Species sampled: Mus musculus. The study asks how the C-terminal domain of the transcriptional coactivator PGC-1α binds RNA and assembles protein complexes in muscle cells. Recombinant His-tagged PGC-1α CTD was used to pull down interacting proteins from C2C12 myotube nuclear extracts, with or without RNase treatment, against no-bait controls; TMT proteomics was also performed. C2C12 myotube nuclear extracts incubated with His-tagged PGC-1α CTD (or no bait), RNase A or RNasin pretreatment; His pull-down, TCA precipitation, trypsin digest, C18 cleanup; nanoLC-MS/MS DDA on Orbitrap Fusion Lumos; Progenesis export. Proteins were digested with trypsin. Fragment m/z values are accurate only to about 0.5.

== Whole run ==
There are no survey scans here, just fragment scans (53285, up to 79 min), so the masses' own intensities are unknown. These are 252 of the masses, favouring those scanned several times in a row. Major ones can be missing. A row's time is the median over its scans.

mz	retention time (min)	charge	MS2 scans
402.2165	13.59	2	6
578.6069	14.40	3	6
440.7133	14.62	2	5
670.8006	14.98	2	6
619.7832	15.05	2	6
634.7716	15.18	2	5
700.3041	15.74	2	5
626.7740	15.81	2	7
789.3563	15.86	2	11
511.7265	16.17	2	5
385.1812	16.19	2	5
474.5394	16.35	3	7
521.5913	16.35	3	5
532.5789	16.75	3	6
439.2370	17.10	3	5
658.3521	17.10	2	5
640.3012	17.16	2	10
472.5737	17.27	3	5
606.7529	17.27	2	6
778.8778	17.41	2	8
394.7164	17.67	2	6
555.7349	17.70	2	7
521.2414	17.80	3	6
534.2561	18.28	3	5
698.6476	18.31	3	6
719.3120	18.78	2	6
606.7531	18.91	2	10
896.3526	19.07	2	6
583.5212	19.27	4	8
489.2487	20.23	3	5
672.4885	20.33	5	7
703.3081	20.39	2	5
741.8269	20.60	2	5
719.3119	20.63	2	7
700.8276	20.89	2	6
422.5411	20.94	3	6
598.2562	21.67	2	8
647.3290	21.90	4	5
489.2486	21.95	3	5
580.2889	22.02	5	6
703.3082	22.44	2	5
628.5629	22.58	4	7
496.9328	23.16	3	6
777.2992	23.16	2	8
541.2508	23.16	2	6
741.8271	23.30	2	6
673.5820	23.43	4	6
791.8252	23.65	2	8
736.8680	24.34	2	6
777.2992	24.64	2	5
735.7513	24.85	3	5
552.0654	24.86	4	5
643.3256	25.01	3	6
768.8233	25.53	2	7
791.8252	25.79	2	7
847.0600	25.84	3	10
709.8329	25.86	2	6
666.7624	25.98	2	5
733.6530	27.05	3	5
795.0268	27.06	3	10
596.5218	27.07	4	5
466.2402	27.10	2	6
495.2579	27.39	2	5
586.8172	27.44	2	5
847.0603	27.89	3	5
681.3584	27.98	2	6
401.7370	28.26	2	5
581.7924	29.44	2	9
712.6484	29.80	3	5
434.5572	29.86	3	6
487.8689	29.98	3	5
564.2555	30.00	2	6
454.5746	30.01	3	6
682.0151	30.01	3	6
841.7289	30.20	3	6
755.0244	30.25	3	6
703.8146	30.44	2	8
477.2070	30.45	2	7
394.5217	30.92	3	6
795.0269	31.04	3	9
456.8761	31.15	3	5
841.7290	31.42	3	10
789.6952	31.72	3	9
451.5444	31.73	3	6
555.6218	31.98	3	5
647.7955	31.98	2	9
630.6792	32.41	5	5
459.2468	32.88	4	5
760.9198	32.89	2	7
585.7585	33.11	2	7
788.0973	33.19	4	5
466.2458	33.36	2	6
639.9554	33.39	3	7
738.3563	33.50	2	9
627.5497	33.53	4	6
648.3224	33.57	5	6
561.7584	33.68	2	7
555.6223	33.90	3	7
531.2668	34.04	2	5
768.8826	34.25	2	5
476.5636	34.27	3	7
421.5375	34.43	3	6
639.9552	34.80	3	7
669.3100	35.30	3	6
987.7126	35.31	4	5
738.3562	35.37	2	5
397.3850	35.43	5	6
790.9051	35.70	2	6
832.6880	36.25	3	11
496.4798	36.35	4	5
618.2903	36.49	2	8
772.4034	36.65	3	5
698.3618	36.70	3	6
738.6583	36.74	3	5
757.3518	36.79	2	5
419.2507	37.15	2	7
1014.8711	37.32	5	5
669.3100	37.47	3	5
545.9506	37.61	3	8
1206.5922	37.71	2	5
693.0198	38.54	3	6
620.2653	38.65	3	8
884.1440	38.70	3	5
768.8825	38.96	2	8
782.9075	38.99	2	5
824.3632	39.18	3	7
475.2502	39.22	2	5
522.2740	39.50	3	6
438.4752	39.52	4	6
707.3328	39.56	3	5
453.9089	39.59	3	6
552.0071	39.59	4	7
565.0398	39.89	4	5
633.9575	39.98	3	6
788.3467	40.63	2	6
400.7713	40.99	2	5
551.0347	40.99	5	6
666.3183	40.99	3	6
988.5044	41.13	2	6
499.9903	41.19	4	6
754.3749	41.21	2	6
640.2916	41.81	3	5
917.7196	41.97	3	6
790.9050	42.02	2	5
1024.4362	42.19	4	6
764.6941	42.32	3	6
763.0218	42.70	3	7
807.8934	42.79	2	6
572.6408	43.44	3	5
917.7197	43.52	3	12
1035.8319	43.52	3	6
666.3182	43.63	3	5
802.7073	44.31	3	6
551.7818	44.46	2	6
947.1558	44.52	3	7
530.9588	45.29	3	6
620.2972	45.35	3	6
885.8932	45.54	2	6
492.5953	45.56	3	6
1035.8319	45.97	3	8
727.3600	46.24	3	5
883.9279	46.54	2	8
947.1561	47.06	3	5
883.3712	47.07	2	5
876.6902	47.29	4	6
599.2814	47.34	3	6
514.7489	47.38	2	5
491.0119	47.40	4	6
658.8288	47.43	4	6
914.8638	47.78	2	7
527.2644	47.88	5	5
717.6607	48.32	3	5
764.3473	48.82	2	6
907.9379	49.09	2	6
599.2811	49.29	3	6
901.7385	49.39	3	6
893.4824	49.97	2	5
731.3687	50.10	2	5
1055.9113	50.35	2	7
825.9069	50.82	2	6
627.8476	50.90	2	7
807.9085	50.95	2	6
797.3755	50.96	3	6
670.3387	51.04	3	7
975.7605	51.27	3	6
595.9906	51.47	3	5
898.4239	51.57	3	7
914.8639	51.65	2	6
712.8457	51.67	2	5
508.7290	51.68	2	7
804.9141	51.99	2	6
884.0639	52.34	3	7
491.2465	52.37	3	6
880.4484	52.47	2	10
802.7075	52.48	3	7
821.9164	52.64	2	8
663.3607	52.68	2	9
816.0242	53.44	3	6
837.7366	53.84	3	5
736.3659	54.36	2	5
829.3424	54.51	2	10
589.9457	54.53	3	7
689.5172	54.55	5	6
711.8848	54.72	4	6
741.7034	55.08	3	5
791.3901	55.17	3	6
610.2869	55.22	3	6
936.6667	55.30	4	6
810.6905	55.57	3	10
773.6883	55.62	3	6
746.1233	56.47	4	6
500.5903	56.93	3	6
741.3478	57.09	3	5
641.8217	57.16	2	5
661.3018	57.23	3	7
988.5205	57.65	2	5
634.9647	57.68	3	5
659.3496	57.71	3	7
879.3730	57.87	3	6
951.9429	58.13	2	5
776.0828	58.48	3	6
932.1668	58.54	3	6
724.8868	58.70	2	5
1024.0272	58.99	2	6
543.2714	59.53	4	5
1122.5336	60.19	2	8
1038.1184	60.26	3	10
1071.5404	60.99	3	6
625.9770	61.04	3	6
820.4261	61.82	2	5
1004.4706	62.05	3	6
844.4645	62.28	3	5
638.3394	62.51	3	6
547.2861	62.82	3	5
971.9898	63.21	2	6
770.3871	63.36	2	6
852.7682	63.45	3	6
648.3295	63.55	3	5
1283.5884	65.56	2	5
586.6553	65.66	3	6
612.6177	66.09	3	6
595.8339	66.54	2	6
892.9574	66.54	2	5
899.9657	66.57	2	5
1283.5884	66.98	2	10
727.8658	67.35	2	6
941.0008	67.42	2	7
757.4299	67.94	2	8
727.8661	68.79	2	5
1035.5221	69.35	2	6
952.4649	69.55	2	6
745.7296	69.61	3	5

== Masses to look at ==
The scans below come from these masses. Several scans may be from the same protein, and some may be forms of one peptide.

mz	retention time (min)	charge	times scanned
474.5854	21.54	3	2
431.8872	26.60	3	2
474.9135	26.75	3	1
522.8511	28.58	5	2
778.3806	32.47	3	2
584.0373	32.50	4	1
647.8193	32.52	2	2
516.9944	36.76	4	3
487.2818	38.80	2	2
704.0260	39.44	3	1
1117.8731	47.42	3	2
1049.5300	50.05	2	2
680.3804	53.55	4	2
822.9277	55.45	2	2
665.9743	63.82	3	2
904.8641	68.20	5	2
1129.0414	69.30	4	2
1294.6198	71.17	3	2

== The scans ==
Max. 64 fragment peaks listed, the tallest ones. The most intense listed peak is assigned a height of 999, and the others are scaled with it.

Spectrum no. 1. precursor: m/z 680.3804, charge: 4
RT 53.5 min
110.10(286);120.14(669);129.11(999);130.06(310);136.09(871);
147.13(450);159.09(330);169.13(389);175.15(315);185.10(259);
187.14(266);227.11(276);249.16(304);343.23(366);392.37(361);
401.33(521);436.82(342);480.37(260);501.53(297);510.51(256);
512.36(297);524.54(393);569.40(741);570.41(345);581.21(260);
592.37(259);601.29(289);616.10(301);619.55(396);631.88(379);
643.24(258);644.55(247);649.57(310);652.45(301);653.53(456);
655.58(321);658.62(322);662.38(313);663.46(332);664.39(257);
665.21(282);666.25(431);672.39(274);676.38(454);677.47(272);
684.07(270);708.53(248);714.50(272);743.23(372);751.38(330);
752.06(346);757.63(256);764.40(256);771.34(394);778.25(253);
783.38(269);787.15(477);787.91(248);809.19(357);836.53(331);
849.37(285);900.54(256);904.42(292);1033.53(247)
Ion assignments: y1+ +K = 147.13, y3+ +PV = 343.23, y5+ +PE = 569.40, y12++ = 653.53, y14++ +PV = 751.38, y14+++ = 501.53, y15++ +A = 787.15, y16++ +V = 836.53, b6+ = 714.50, b7++ +S = 401.33, b8+ +V = 900.54, b9++ +F = 524.54, b14++ = 771.34, y1-H2O+ = 129.11, y7-NH3+ = 764.40, y12-H2O++ = 644.55, b5-H2O+ = 581.21, b7-H2O+ = 783.38, a2+ = 249.16, immonium H = 110.10, immonium F = 120.14, immonium Y = 136.09, y5+ iso1 = 570.41
Proposed peptide: YLKGHDSVFVAPVKNQGPVIPEPVK [good]
Protein: Microtubule-associated protein 6 (Map6, Q7TSJ2)

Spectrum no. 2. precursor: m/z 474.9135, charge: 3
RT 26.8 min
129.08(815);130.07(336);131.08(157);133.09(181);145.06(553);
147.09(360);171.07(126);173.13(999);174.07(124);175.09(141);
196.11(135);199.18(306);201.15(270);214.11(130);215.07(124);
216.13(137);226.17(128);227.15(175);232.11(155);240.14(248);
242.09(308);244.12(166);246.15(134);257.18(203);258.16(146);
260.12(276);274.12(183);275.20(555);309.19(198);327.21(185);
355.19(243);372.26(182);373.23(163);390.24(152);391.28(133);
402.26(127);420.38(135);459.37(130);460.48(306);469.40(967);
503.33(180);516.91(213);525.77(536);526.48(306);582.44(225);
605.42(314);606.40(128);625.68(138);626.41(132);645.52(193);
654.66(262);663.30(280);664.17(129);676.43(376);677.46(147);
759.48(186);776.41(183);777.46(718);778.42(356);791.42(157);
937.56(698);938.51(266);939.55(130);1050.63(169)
Ion assignments: y1+ +K = 147.09, y2+ +K = 275.20, y3+ +D = 390.24, y5+ +SK = 605.42, y6+ +A = 676.43, y7+ +T = 777.46, y8+ +C[Carbamidomethyl] = 937.56, y8++ = 469.40, y9+ +I = 1050.63, y9++ = 525.77, y10++ +L = 582.44, y12++ +GS = 654.66, b2+ +N[Deamidated]G = 173.13, b3+ +S = 260.12, y1-H2O+ = 129.08, y2-H2O+ = 257.18, y3-H2O+ = 372.26, y7-H2O+ = 759.48, b3-H2O+ = 242.09, b4-H2O+ = 355.19, a2+ = 145.06, a3+ = 232.11, y5+ iso1 = 606.40, y6+ iso1 = 677.46, y7+ iso1 = 778.42, y8+ iso1 = 938.51
Proposed peptide: N[Deamidated]GSLIC[Carbamidomethyl]TASKDKK [good]
Protein: Coronin-1C (Coro1c, Q9WUM4)

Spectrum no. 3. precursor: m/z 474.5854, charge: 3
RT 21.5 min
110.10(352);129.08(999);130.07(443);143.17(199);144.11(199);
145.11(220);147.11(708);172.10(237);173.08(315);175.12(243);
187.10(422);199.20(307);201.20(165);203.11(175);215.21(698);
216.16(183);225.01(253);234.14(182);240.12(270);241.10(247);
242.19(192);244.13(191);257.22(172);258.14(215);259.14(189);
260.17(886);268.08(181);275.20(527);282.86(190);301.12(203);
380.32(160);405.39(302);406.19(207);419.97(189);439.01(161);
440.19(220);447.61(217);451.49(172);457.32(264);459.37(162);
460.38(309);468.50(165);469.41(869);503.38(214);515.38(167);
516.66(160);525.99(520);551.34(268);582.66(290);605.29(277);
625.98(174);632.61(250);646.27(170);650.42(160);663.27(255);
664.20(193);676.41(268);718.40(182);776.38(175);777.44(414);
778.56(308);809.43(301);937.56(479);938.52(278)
Against scan 2, this peptide measures about 0.98 Da lighter. Recurring here: that scan's y2+, y5+, y6+, y7+, y8+, y8++, y9++ and y10++.
Ion assignments: y1+ +K = 147.11, y2+ +K = 275.20, y5+ +SKD = 605.29, y6+ +A = 676.41, y7+ +T = 777.44, y8+ +C[Carbamidomethyl] = 937.56, y8++ = 469.41, y9++ +I = 525.99, y10++ +L = 582.66, y11++ +S = 625.98, b2+ +NG = 172.10, y1-H2O+ = 129.08, y2-H2O+ = 257.22, y2-NH3+ = 258.14, a5+ = 457.32, y7+++ or y4++ = 260.17, y8+ iso1 = 938.52
Proposed peptide: NGSLIC[Carbamidomethyl]TASKDKK [firm]
Protein: Coronin-1C (Coro1c, Q9WUM4)

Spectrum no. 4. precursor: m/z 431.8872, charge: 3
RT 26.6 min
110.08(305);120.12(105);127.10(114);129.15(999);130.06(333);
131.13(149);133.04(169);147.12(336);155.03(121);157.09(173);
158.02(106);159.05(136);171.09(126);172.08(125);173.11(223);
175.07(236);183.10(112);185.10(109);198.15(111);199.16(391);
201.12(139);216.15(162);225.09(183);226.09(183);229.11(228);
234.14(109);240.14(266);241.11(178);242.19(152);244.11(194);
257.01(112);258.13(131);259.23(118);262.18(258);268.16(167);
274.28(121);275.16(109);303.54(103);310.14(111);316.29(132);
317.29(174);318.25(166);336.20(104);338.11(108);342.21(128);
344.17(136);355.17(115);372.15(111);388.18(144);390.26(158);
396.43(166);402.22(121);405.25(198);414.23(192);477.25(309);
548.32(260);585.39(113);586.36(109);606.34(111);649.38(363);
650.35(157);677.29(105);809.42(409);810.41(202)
Against scan 3, the neutral mass is about 128.09 Da lighter. Shared peaks include scan 3's y1+. Moved by the same mass, divided by the ion's charge: that scan's y5+ to 477.25 (y4+ here), y6+ to 548.32 (y5+ here), y7+ to 649.38 (y6+ here), y8+ to 809.42 (y7+ here), y8++ to 405.25 (y7++ here).
Ion assignments: y1+ +K = 147.12, y2+ +D = 262.18, y3+ +K = 390.26, y4+ +S = 477.25, y5+ +A = 548.32, y6+ +T = 649.38, y7+ +C[Carbamidomethyl] = 809.42, y7++ = 405.25, y1-H2O+ = 129.15, y2-H2O+ = 244.11, b2-NH3+ = 155.03, b4-NH3+ = 355.17, a4+ = 344.17, b4+ or y3-H2O+ = 372.15, y6+ iso1 = 650.35, y7+ iso1 = 810.41
Proposed peptide: NGSLIC[Carbamidomethyl]TASKDK [firm]
Protein: Coronin-1C (Coro1c, Q9WUM4)

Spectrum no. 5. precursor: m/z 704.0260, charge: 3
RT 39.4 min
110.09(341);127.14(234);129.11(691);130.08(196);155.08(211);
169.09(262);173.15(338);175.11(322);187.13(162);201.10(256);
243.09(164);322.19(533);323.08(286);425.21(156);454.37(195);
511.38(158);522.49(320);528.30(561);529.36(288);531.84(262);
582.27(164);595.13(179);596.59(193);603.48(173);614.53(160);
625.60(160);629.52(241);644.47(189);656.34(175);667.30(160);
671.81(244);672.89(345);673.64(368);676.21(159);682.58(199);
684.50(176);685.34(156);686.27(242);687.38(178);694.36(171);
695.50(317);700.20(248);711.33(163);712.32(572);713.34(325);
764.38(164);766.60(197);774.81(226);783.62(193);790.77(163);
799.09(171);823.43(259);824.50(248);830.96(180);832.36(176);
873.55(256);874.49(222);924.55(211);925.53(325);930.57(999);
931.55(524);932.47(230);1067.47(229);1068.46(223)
Ion assignments: y1+ +R = 175.11, y4+ +LKL = 529.36, y5+ +D = 644.47, y8+ +GGD = 873.55, y9+ +G = 930.57, y10++ +L = 522.49, y14++ = 700.20, b4+ = 528.30, b6+ +PS = 712.32, b10+ = 1067.47, b14++ = 676.21, y4-H2O+ = 511.38, b6-H2O+ = 694.36, b14-H2O++ = 667.30, a1+ = 129.11, b6+ iso1 = 713.34, y9+ iso1 = 931.55
Proposed peptide: RQQDPSPGSNLGGGDDLKLR [firm]
Protein: Core-binding factor subunit beta (Cbfb, Q08024)

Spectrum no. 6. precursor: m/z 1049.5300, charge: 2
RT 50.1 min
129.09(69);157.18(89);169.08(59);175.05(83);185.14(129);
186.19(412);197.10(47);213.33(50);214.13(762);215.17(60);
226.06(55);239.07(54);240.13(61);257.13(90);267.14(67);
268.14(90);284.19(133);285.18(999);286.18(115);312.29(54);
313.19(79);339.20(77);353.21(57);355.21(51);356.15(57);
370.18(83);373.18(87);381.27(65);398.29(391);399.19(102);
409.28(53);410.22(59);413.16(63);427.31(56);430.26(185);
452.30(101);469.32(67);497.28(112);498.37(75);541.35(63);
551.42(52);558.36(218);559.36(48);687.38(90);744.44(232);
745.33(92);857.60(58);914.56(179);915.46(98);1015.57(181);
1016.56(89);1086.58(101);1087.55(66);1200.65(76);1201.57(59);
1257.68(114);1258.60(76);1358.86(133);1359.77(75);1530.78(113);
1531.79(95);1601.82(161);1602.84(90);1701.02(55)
Ion assignments: y1+ +R = 175.05, y3+ +PT = 373.18, y4+ +G = 430.26, y5+ +Q = 558.36, y6+ +E = 687.38, y7+ +G = 744.44, y8+ +L = 857.60, y9+ +G = 914.56, y10+ +T = 1015.57, y11+ +A = 1086.58, y12+ +N = 1200.65, y13+ +G = 1257.68, y14+ +T = 1358.86, y16+ +GD = 1530.78, y17+ +A = 1601.82, y18+ +V = 1701.02, b2+ +NV = 214.13, b3+ +A = 285.18, b4+ +L = 398.29, b5+ +V = 497.28, y1-H2O+ = 157.18, y3-H2O+ = 355.21, y3-NH3+ = 356.15, y5-NH3+ = 541.35, b2-NH3+ = 197.10, b3-H2O+ = 267.14, b3-NH3+ = 268.14, b4-NH3+ = 381.27, b6-NH3+ = 551.42, a2+ = 186.19, a3+ = 257.13, a4+ = 370.18, a5+ = 469.32, b4+ iso1 = 399.19, y5+ iso1 = 559.36, y7+ iso1 = 745.33, y9+ iso1 = 915.46, y10+ iso1 = 1016.56, y11+ iso1 = 1087.55, y12+ iso1 = 1201.57, y13+ iso1 = 1258.60, y14+ iso1 = 1359.77, y16+ iso1 = 1531.79, y17+ iso1 = 1602.84
Proposed peptide: NVALVAGDTGNATGLGEQGPTR [firm]
Protein: Extracellular matrix protein 1 (Ecm1, Q61508)

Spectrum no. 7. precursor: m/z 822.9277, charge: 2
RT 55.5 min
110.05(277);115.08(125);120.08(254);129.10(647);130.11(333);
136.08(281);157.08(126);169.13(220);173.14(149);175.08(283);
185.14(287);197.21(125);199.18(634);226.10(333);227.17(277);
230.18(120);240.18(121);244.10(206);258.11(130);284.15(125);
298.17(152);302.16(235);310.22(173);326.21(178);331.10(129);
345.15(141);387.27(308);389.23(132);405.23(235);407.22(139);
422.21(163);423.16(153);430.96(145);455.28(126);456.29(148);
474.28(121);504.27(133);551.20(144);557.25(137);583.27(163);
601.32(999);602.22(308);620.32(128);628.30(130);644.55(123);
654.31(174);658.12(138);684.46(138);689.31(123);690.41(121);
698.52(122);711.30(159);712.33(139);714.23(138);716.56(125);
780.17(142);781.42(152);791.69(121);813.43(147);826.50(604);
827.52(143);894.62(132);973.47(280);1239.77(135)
Ion assignments: y3+ +EEK = 405.23, y4+ +V = 504.27, y5+ +P = 601.32, y7+ +PQ = 826.50, y8+ +F = 973.47, b2+ +LL = 227.17, b5+ +TTQ = 557.25, y1-H2O+ = 129.10, y2-H2O+ = 258.11, y5-H2O+ = 583.27, b3-H2O+ = 310.22, b6-H2O+ = 654.31, a2+ = 199.18, immonium F = 120.08, y5+ iso1 = 602.22, y7+ iso1 = 827.52
Proposed peptide: LLTTQDFPQPVEEK [firm]
Protein: Ubiquinol-cytochrome c reductase complex assembly factor 1 (Uqcc1, Q9CWU6)

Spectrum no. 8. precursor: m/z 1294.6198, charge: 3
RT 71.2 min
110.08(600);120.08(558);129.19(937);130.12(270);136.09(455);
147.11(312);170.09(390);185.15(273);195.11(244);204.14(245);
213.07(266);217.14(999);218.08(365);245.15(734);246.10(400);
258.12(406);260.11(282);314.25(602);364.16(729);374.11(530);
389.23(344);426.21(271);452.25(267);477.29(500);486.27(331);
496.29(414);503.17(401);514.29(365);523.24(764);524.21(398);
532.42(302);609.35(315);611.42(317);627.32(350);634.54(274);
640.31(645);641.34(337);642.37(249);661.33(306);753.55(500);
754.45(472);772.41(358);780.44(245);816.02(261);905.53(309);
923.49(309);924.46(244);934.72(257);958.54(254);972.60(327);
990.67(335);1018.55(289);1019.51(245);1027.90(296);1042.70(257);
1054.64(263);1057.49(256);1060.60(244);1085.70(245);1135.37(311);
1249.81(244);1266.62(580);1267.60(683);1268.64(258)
Ion assignments: y1+ +K = 147.11, y2+ +G = 204.14, y3+ +C[Carbamidomethyl] = 364.16, y4+ +L = 477.29, y5+ +Y = 640.31, y6+ +I = 753.55, y9+ +TSI = 1054.64, y11+ +PD = 1266.62, b3+ +NMQ = 374.11, b4+ +E = 503.17, b17++ = 934.72, y18++ or y28+++ = 1057.49, immonium H = 110.08, immonium F = 120.08, immonium Y = 136.09, y5+ iso1 = 641.34
Proposed peptide: NMQEPIALHEMDTSNGVLLPFYDPDTSIIYLC[Carbamidomethyl]GK [good]
Protein: Coronin-1C (Coro1c, Q9WUM4)

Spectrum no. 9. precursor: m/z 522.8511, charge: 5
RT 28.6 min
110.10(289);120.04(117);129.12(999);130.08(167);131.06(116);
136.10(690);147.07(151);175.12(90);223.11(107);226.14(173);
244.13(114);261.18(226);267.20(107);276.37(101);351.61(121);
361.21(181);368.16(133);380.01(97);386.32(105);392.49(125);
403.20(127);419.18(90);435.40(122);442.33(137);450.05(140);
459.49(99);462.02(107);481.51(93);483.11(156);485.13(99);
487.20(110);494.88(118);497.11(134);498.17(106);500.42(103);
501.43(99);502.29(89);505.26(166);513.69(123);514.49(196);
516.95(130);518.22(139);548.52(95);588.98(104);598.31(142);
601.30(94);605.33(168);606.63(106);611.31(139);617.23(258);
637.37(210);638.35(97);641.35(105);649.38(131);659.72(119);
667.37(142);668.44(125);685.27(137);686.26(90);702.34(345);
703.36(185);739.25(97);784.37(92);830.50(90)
Ion assignments: y1+ +K = 147.07, y2+ +N = 261.18, y5+ +AAD = 518.22, y6+ +S = 605.33, y7+ +P = 702.34, y8+ +K = 830.50, y12++ = 601.30, b3+ +MVH = 368.16, b4+ +E = 497.11, b5+ +T = 598.31, b6+ +S = 685.27, b11++ = 641.35, y1-H2O+ = 129.12, y2-NH3+ = 244.13, immonium H = 110.10, immonium F = 120.04, immonium Y = 136.10, y7+ iso1 = 703.36
Proposed peptide: MVHETSYSAQFKGEANKPSAADNK [firm]
Protein: Microtubule-associated protein 6 (Map6, Q7TSJ2)

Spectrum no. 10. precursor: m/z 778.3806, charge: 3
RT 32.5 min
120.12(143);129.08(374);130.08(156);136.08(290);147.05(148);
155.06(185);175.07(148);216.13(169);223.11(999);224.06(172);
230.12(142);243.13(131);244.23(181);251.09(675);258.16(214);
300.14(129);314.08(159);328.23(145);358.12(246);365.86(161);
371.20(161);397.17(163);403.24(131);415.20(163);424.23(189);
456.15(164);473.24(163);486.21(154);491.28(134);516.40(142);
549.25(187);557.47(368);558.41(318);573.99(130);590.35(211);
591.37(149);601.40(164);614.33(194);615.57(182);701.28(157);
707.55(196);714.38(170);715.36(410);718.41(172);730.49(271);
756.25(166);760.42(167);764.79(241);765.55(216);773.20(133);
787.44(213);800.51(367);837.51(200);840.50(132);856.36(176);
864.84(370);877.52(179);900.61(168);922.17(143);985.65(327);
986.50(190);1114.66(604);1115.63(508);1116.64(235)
Ion assignments: y1+ +K = 147.05, y4+ +WEQ = 590.35, y5+ +K = 718.41, y9+ = 1114.66, y15++ = 764.79, y16++ +A = 800.51, y18++ +GA = 864.84, y22++ = 985.65, b2+ +SY = 251.09, y1-H2O+ = 129.08, y2-NH3+ = 258.16, b10-H2O+ = 787.44, b16-H2O++ = 601.40, a2+ = 223.11, b4-H2O+ or b10++ = 403.24, immonium Y = 136.08, y9+ iso1 = 1115.63
Proposed peptide: SYLGGGAGAAGGGGADPGNKKWEQK [firm]
Protein: Transcriptional repressor protein YY1 (Yy1, Q00899)

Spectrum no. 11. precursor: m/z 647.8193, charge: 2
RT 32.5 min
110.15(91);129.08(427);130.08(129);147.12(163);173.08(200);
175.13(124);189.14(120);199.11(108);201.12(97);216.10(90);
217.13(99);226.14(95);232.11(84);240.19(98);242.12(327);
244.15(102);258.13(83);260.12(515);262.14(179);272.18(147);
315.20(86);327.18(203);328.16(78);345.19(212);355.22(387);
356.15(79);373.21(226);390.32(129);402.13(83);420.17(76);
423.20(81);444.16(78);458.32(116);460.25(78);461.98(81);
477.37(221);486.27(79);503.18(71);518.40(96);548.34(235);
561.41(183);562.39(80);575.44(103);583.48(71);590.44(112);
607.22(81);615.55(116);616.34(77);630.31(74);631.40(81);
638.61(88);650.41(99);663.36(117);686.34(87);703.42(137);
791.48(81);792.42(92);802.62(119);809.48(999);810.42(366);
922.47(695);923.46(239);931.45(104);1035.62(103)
Relative to scan 4, the neutral mass is about 0.98 Da heavier. The peaks in common include that scan's y1+, y2+, y3+, y4+, y5+ and y7+.
Ion assignments: y1+ +K = 147.12, y2+ +D = 262.14, y3+ +K = 390.32, y4+ +S = 477.37, y5+ +A = 548.34, y7+ +C[Carbamidomethyl]T = 809.48, y8+ +I = 922.47, y8++ = 461.98, y9+ +L = 1035.62, y9++ = 518.40, y11++ +GS = 590.44, b2+ +N[Deamidated]G = 173.08, b3+ +S = 260.12, b4+ +L = 373.21, b5+ +I = 486.27, y1-H2O+ = 129.08, y2-H2O+ = 244.15, y4-NH3+ = 460.25, y6-H2O+ = 631.40, y7-NH3+ = 792.42, b3-H2O+ = 242.12, b4-H2O+ = 355.22, a3+ = 232.11, a4+ = 345.19, a5+ = 458.32, y7+ iso1 = 810.42, y8+ iso1 = 923.46
Proposed peptide: N[Deamidated]GSLIC[Carbamidomethyl]TASKDK [firm]
Protein: Coronin-1C (Coro1c, Q9WUM4)

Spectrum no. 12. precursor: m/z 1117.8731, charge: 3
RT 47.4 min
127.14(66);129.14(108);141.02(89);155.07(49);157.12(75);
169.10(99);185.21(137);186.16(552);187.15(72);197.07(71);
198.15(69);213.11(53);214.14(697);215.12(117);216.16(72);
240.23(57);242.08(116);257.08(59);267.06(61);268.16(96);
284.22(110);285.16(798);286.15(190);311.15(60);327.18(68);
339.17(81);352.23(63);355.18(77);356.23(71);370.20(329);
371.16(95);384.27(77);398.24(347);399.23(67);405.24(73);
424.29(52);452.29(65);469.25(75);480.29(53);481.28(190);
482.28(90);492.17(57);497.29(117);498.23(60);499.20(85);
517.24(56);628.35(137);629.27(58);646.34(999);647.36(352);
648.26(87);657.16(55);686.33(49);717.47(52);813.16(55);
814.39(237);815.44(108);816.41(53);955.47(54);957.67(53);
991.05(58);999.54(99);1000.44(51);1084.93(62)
Relative to scan 6, the neutral mass is about 1253.55 Da heavier. The peaks in common include scan 6's b2+, b3+, b4+ and b5+.
Ion assignments: y3+ +KEE = 405.24, y4+ +S = 492.17, y6+ +PG = 646.34, y8+ +PA = 814.39, b2+ +NV = 214.14, b3+ +A = 285.16, b4+ +L = 398.24, b5+ +V = 497.29, y6-H2O+ = 628.35, b2-NH3+ = 197.07, b3-H2O+ = 267.06, b3-NH3+ = 268.16, b5-NH3+ = 480.29, a2+ = 186.16, a3+ = 257.08, a4+ = 370.20, y10+ or y20++ = 999.54, b4+ iso1 = 399.23, y6+ iso1 = 647.36, y8+ iso1 = 815.44
Proposed peptide: NVALVAGDTGNATGLGEQGPTRGTDANPAPGSKEE [good]
Protein: Extracellular matrix protein 1 (Ecm1, Q61508)

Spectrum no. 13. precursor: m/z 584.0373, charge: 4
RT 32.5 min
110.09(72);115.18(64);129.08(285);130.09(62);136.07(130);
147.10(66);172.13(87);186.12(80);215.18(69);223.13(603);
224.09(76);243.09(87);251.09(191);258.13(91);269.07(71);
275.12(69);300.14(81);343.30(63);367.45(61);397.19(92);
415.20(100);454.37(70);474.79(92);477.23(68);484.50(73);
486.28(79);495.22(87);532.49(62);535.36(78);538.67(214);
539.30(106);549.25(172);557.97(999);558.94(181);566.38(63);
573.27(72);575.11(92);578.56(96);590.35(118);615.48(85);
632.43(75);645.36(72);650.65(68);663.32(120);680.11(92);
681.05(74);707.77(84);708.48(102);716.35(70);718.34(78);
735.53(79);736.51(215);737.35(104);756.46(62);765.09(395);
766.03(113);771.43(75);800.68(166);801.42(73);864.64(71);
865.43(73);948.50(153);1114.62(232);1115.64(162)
Same neutral mass as scan 10, in a different charge state and at about the same time. The peaks in common include that scan's b2+, y1+, y4+, y5+, y9+, y15++, y16++ and y18++.
Ion assignments: y1+ +K = 147.10, y2+ +Q = 275.12, y4+ +WE = 590.35, y5+ +K = 718.34, y9+ = 1114.62, y10++ +D = 615.48, y13++ +GGA = 707.77, y14++ +G = 736.51, y15++ +G = 765.09, y16++ +A = 800.68, y18++ +GA = 864.64, b2+ +SY = 251.09, b6+ = 535.36, b8+ +AG = 663.32, y1-H2O+ = 129.08, y2-NH3+ = 258.13, y4-NH3+ = 573.27, b8-H2O+ = 645.36, b9-H2O+ = 716.35, b19-H2O++ = 735.53, a2+ = 223.13, y17+++ or y9++ = 557.97, immonium Y = 136.07, y9+ iso1 = 1115.64
Proposed peptide: SYLGGGAGAAGGGGADPGNKKWEQK [firm]
Protein: Transcriptional repressor protein YY1 (Yy1, Q00899)

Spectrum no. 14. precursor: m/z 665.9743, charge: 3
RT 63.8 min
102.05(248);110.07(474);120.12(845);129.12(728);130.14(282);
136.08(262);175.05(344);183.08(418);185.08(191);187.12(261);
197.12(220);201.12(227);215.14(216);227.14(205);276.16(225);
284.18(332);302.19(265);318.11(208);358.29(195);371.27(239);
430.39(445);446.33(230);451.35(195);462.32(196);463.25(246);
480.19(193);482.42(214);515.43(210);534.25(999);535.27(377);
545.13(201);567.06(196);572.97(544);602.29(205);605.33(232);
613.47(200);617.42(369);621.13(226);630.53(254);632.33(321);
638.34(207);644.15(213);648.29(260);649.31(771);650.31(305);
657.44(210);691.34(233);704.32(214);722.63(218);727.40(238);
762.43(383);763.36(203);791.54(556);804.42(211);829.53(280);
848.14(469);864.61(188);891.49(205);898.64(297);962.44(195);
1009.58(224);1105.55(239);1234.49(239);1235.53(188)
Ion assignments: y1+ +R = 175.05, y3+ +QC[Carbamidomethyl] = 463.25, y4+ +A = 534.25, y5+ +D = 649.31, y6+ +L = 762.43, y7+ +E = 891.49, y12++ = 791.54, y13++ +I = 848.14, y14++ +T = 898.64, b2+ +[Acetyl]-SA = 201.12, b3+ +T = 302.19, b7+ = 829.53, b9+ +FE = 1105.55, b10+ +E = 1234.49, y5-NH3+ = 632.33, b2-H2O+ = 183.08, b3-H2O+ = 284.18, a1+ = 102.05, y7++ or y3-NH3+ = 446.33, immonium F = 120.12, y4+ iso1 = 535.27, y5+ iso1 = 650.31, y6+ iso1 = 763.36, b10+ iso1 = 1235.53
Proposed peptide: [Acetyl]-SATIEREFEELDAQC[Carbamidomethyl]R [firm]
Protein: Tyrosine-protein phosphatase non-receptor type 2 (Ptpn2, Q06180)

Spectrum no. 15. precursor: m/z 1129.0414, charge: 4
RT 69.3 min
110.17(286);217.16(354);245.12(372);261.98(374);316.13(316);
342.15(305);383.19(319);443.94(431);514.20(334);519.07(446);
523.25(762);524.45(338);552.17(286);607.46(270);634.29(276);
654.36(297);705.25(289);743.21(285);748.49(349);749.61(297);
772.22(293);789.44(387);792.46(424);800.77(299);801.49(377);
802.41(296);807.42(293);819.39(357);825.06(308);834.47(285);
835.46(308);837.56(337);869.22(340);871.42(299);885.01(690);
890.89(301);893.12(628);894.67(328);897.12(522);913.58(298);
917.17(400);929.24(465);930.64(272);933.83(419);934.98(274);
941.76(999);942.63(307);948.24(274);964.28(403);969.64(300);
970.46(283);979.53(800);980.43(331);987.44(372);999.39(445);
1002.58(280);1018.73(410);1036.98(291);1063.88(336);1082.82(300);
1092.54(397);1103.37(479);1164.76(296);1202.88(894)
Ion assignments: y6+ = 634.29, y8+ +GK = 819.39, y9+ +C[Carbamidomethyl] = 979.53, y10+ +L = 1092.54, y21++ = 1202.88, b2+ +NM[Oxidation] = 261.98, b4+ +QE = 519.07, b8+ = 913.58, b14++ = 807.42, b16++ or y16++ = 893.12, immonium H = 110.17, y9+ iso1 = 980.43
Proposed peptide: NM[Oxidation]QEPIALHEMDTSNGVLLPFYDPDTSIIYLC[Carbamidomethyl]GKGDSSIR [good]
Protein: Coronin-1C (Coro1c, Q9WUM4)

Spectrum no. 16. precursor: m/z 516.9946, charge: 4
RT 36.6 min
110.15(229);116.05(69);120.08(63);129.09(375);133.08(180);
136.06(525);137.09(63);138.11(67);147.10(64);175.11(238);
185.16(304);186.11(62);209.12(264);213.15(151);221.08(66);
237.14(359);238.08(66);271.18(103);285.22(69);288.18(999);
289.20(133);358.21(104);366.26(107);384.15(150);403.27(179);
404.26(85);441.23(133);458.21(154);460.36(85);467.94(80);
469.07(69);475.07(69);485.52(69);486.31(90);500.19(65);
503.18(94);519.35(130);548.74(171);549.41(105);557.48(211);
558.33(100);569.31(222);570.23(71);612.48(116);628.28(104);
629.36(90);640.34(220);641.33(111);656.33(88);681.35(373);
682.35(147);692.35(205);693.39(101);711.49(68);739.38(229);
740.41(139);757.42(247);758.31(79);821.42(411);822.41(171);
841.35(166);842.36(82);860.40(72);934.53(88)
Ion assignments: y1+ +R = 175.11, y2+ +I = 288.18, y3+ +D = 403.27, y5+ +YD = 681.35, y6+ +C[Carbamidomethyl] = 841.35, b2+ +HV = 237.14, b3+ +F = 384.15, b4+ +G = 441.23, b4++ = 221.08, b5+ +Q = 569.31, b5++ = 285.22, b6+ +A = 640.34, b7+ +V = 739.38, b10++ +KND = 548.74, y2-NH3+ = 271.18, a2+ = 209.12, a7+ = 711.49, b3-H2O+ or b10+++ = 366.26, immonium F = 120.08, immonium Y = 136.06, b5+ iso1 = 570.23, b6+ iso1 = 641.33, y5+ iso1 = 682.35, b7+ iso1 = 740.41, y6+ iso1 = 842.36
Proposed peptide: HVFGQAVKNDQC[Carbamidomethyl]YDDIR [firm]
Protein: Coronin-1C (Coro1c, Q9WUM4)

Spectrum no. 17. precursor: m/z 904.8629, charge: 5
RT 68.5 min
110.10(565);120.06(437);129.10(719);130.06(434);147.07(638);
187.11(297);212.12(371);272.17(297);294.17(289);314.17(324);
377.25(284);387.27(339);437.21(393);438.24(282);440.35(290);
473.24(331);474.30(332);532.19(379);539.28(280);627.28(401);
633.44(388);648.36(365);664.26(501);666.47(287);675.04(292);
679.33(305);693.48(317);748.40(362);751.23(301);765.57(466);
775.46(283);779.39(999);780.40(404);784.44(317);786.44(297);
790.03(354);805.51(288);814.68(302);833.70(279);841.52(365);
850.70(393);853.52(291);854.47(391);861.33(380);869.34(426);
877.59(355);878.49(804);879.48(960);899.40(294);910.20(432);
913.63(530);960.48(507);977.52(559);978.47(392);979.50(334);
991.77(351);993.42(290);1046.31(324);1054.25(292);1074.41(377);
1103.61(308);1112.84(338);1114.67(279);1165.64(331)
Ion assignments: nothing assigned
Proposed peptide: no peptide assigned

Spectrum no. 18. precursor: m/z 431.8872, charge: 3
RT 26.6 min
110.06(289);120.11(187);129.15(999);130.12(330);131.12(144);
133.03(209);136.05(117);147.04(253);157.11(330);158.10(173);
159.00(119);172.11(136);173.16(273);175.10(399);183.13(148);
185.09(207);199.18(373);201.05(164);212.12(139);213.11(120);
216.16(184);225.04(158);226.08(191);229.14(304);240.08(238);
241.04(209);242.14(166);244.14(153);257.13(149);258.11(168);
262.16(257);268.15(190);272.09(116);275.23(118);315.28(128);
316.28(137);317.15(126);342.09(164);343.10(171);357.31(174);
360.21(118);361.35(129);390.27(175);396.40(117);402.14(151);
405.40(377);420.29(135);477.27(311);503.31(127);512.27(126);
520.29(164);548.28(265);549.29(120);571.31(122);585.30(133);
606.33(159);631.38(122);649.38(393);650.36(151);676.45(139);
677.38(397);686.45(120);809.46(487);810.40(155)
Same precursor as scan 4 and at about the same time. Recurring here: that scan's y1+, y2+, y3+, y4+, y5+, y6+, y7+ and y7++.
Ion assignments: y1+ +K = 147.04, y2+ +D = 262.16, y3+ +K = 390.27, y4+ +S = 477.27, y5+ +A = 548.28, y6+ +T = 649.38, y7+ +C[Carbamidomethyl] = 809.46, y7++ = 405.40, b2+ +NG = 172.11, y1-H2O+ = 129.15, y2-H2O+ = 244.14, y5+ iso1 = 549.29, y6+ iso1 = 650.36, y7+ iso1 = 810.40
Proposed peptide: NGSLIC[Carbamidomethyl]TASKDK [firm]
Protein: Coronin-1C (Coro1c, Q9WUM4)

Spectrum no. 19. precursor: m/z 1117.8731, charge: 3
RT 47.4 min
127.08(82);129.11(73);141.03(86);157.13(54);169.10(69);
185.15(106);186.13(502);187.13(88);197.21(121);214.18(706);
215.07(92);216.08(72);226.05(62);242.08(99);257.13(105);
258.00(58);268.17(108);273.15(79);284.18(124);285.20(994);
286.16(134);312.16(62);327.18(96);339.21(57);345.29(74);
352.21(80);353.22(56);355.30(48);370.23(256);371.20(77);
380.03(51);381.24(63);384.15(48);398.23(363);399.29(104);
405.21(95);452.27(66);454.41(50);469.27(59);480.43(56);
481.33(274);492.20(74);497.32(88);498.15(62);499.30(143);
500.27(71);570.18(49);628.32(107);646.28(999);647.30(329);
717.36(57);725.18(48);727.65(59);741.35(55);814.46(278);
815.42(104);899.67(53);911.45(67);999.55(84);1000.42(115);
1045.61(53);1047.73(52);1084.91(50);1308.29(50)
Same precursor as scan 12 and at about the same time. The peaks in common include that scan's b2+, b3+, b4+, b5+, y3+, y4+, y6+ and y8+.
Ion assignments: y3+ +KEE = 405.21, y4+ +S = 492.20, y6+ +PG = 646.28, y7+ +A = 717.36, y8+ +P = 814.46, b2+ +NV = 214.18, b3+ +A = 285.20, b4+ +L = 398.23, b5+ +V = 497.32, y6-H2O+ = 628.32, y9-NH3+ = 911.45, b3-NH3+ = 268.17, b4-NH3+ = 381.24, a2+ = 186.13, a3+ = 257.13, a4+ = 370.23, y10+ or y20++ = 999.55, b4+ iso1 = 399.29, y6+ iso1 = 647.30, y8+ iso1 = 815.42
Proposed peptide: NVALVAGDTGNATGLGEQGPTRGTDANPAPGSKEE [good]
Protein: Extracellular matrix protein 1 (Ecm1, Q61508)

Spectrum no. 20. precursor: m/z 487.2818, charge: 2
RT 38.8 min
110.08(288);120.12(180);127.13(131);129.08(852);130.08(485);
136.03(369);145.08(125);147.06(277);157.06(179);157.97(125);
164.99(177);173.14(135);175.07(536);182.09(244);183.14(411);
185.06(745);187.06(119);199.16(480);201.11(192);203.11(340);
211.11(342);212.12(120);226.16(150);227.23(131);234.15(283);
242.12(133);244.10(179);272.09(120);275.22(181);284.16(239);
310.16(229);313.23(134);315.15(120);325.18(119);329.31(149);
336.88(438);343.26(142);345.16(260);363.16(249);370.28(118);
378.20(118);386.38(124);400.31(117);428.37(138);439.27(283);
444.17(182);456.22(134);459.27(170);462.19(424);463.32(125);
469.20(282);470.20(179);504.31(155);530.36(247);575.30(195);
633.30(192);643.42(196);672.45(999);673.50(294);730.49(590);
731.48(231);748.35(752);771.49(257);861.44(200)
Ion assignments: y1+ +K = 147.06, y2+ +S = 234.15, y3+ +E = 363.16, y4+ +V = 462.19, y5+ +I = 575.30, y6+ +P = 672.45, y6++ = 336.88, y7+ +V = 771.49, y7++ = 386.38, b2+ +TT = 203.11, y1-H2O+ = 129.08, y3-H2O+ = 345.16, b2-H2O+ = 185.06, b3-H2O+ = 284.16, a2+ = 175.07, y4+ iso1 = 463.32, y6+ iso1 = 673.50
Proposed peptide: TTVPIVESK [firm]
Protein: THO complex subunit 2 (Thoc2, B1AZI6)

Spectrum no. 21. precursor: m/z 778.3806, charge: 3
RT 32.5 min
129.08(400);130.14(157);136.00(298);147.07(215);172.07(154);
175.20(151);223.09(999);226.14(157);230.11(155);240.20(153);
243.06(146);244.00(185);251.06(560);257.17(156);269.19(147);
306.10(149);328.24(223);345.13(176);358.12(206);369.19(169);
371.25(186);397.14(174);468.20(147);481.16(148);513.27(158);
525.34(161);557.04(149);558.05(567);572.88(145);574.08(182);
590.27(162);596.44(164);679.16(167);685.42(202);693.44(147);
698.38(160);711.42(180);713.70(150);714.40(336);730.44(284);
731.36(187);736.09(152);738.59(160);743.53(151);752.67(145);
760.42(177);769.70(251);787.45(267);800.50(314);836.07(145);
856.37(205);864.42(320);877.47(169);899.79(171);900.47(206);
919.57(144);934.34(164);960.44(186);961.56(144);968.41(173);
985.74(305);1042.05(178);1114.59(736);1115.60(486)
Same precursor as scan 10 and at about the same time. Shared peaks include scan 10's b2+, y1+, y4+, y9+, y16++, y18++ and y22++.
Ion assignments: y1+ +K = 147.07, y4+ +WEQ = 590.27, y7+ +NKK = 960.44, y9+ +PG = 1114.59, y16++ = 800.50, y17++ +A = 836.07, y18++ +G = 864.42, y19++ +A = 899.79, y22++ +GGG = 985.74, y23++ +L = 1042.05, b2+ +SY = 251.06, y1-H2O+ = 129.08, y2-H2O+ = 257.17, a2+ = 223.09, y9++ or y17+++ = 558.05, b12+ or y20-H2O++ = 919.57, immonium Y = 136.00, y7+ iso1 = 961.56, y9+ iso1 = 1115.60
Proposed peptide: SYLGGGAGAAGGGGADPGNKKWEQK [firm]
Protein: Transcriptional repressor protein YY1 (Yy1, Q00899)

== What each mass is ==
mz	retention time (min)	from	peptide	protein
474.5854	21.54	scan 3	NGSLIC[Carbamidomethyl]TASKDKK	Coro1c
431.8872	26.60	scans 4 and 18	NGSLIC[Carbamidomethyl]TASKDK	Coro1c
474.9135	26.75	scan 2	N[Deamidated]GSLIC[Carbamidomethyl]TASKDKK	Coro1c
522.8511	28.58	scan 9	MVHETSYSAQFKGEANKPSAADNK	Map6
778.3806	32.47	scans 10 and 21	SYLGGGAGAAGGGGADPGNKKWEQK	Yy1
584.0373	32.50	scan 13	SYLGGGAGAAGGGGADPGNKKWEQK	Yy1
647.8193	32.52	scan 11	N[Deamidated]GSLIC[Carbamidomethyl]TASKDK	Coro1c
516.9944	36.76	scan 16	HVFGQAVKNDQC[Carbamidomethyl]YDDIR	Coro1c
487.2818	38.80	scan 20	TTVPIVESK	Thoc2
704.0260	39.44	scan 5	RQQDPSPGSNLGGGDDLKLR	Cbfb
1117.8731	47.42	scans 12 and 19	NVALVAGDTGNATGLGEQGPTRGTDANPAPGSKEE	Ecm1
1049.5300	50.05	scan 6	NVALVAGDTGNATGLGEQGPTR	Ecm1
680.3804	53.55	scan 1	YLKGHDSVFVAPVKNQGPVIPEPVK	Map6
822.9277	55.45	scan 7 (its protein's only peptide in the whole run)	LLTTQDFPQPVEEK	Uqcc1 (rests on one peptide)
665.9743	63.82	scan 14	[Acetyl]-SATIEREFEELDAQC[Carbamidomethyl]R	Ptpn2
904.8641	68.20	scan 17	unassigned	-
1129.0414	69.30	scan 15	NM[Oxidation]QEPIALHEMDTSNGVLLPFYDPDTSIIYLC[Carbamidomethyl]GKGDSSIR	Coro1c
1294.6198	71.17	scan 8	NMQEPIALHEMDTSNGVLLPFYDPDTSIIYLC[Carbamidomethyl]GK	Coro1c

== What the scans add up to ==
- Scans 1 and 9: 2 peptides of Microtubule-associated protein 6 (Map6, Q7TSJ2). These scans cover residues 459-482 and 783-807 of its 906 residues.
- Scans 2, 3, 4, 8, 11, 15, 16 and 18: 5 peptides of Coronin-1C (Coro1c, Q9WUM4). These scans cover residues 12-28, 185-197 and 252-291 of its 474 residues.
- Scans 6, 12 and 19: 2 peptides of Extracellular matrix protein 1 (Ecm1, Q61508). These scans cover residues 525-559 of its 559 residues.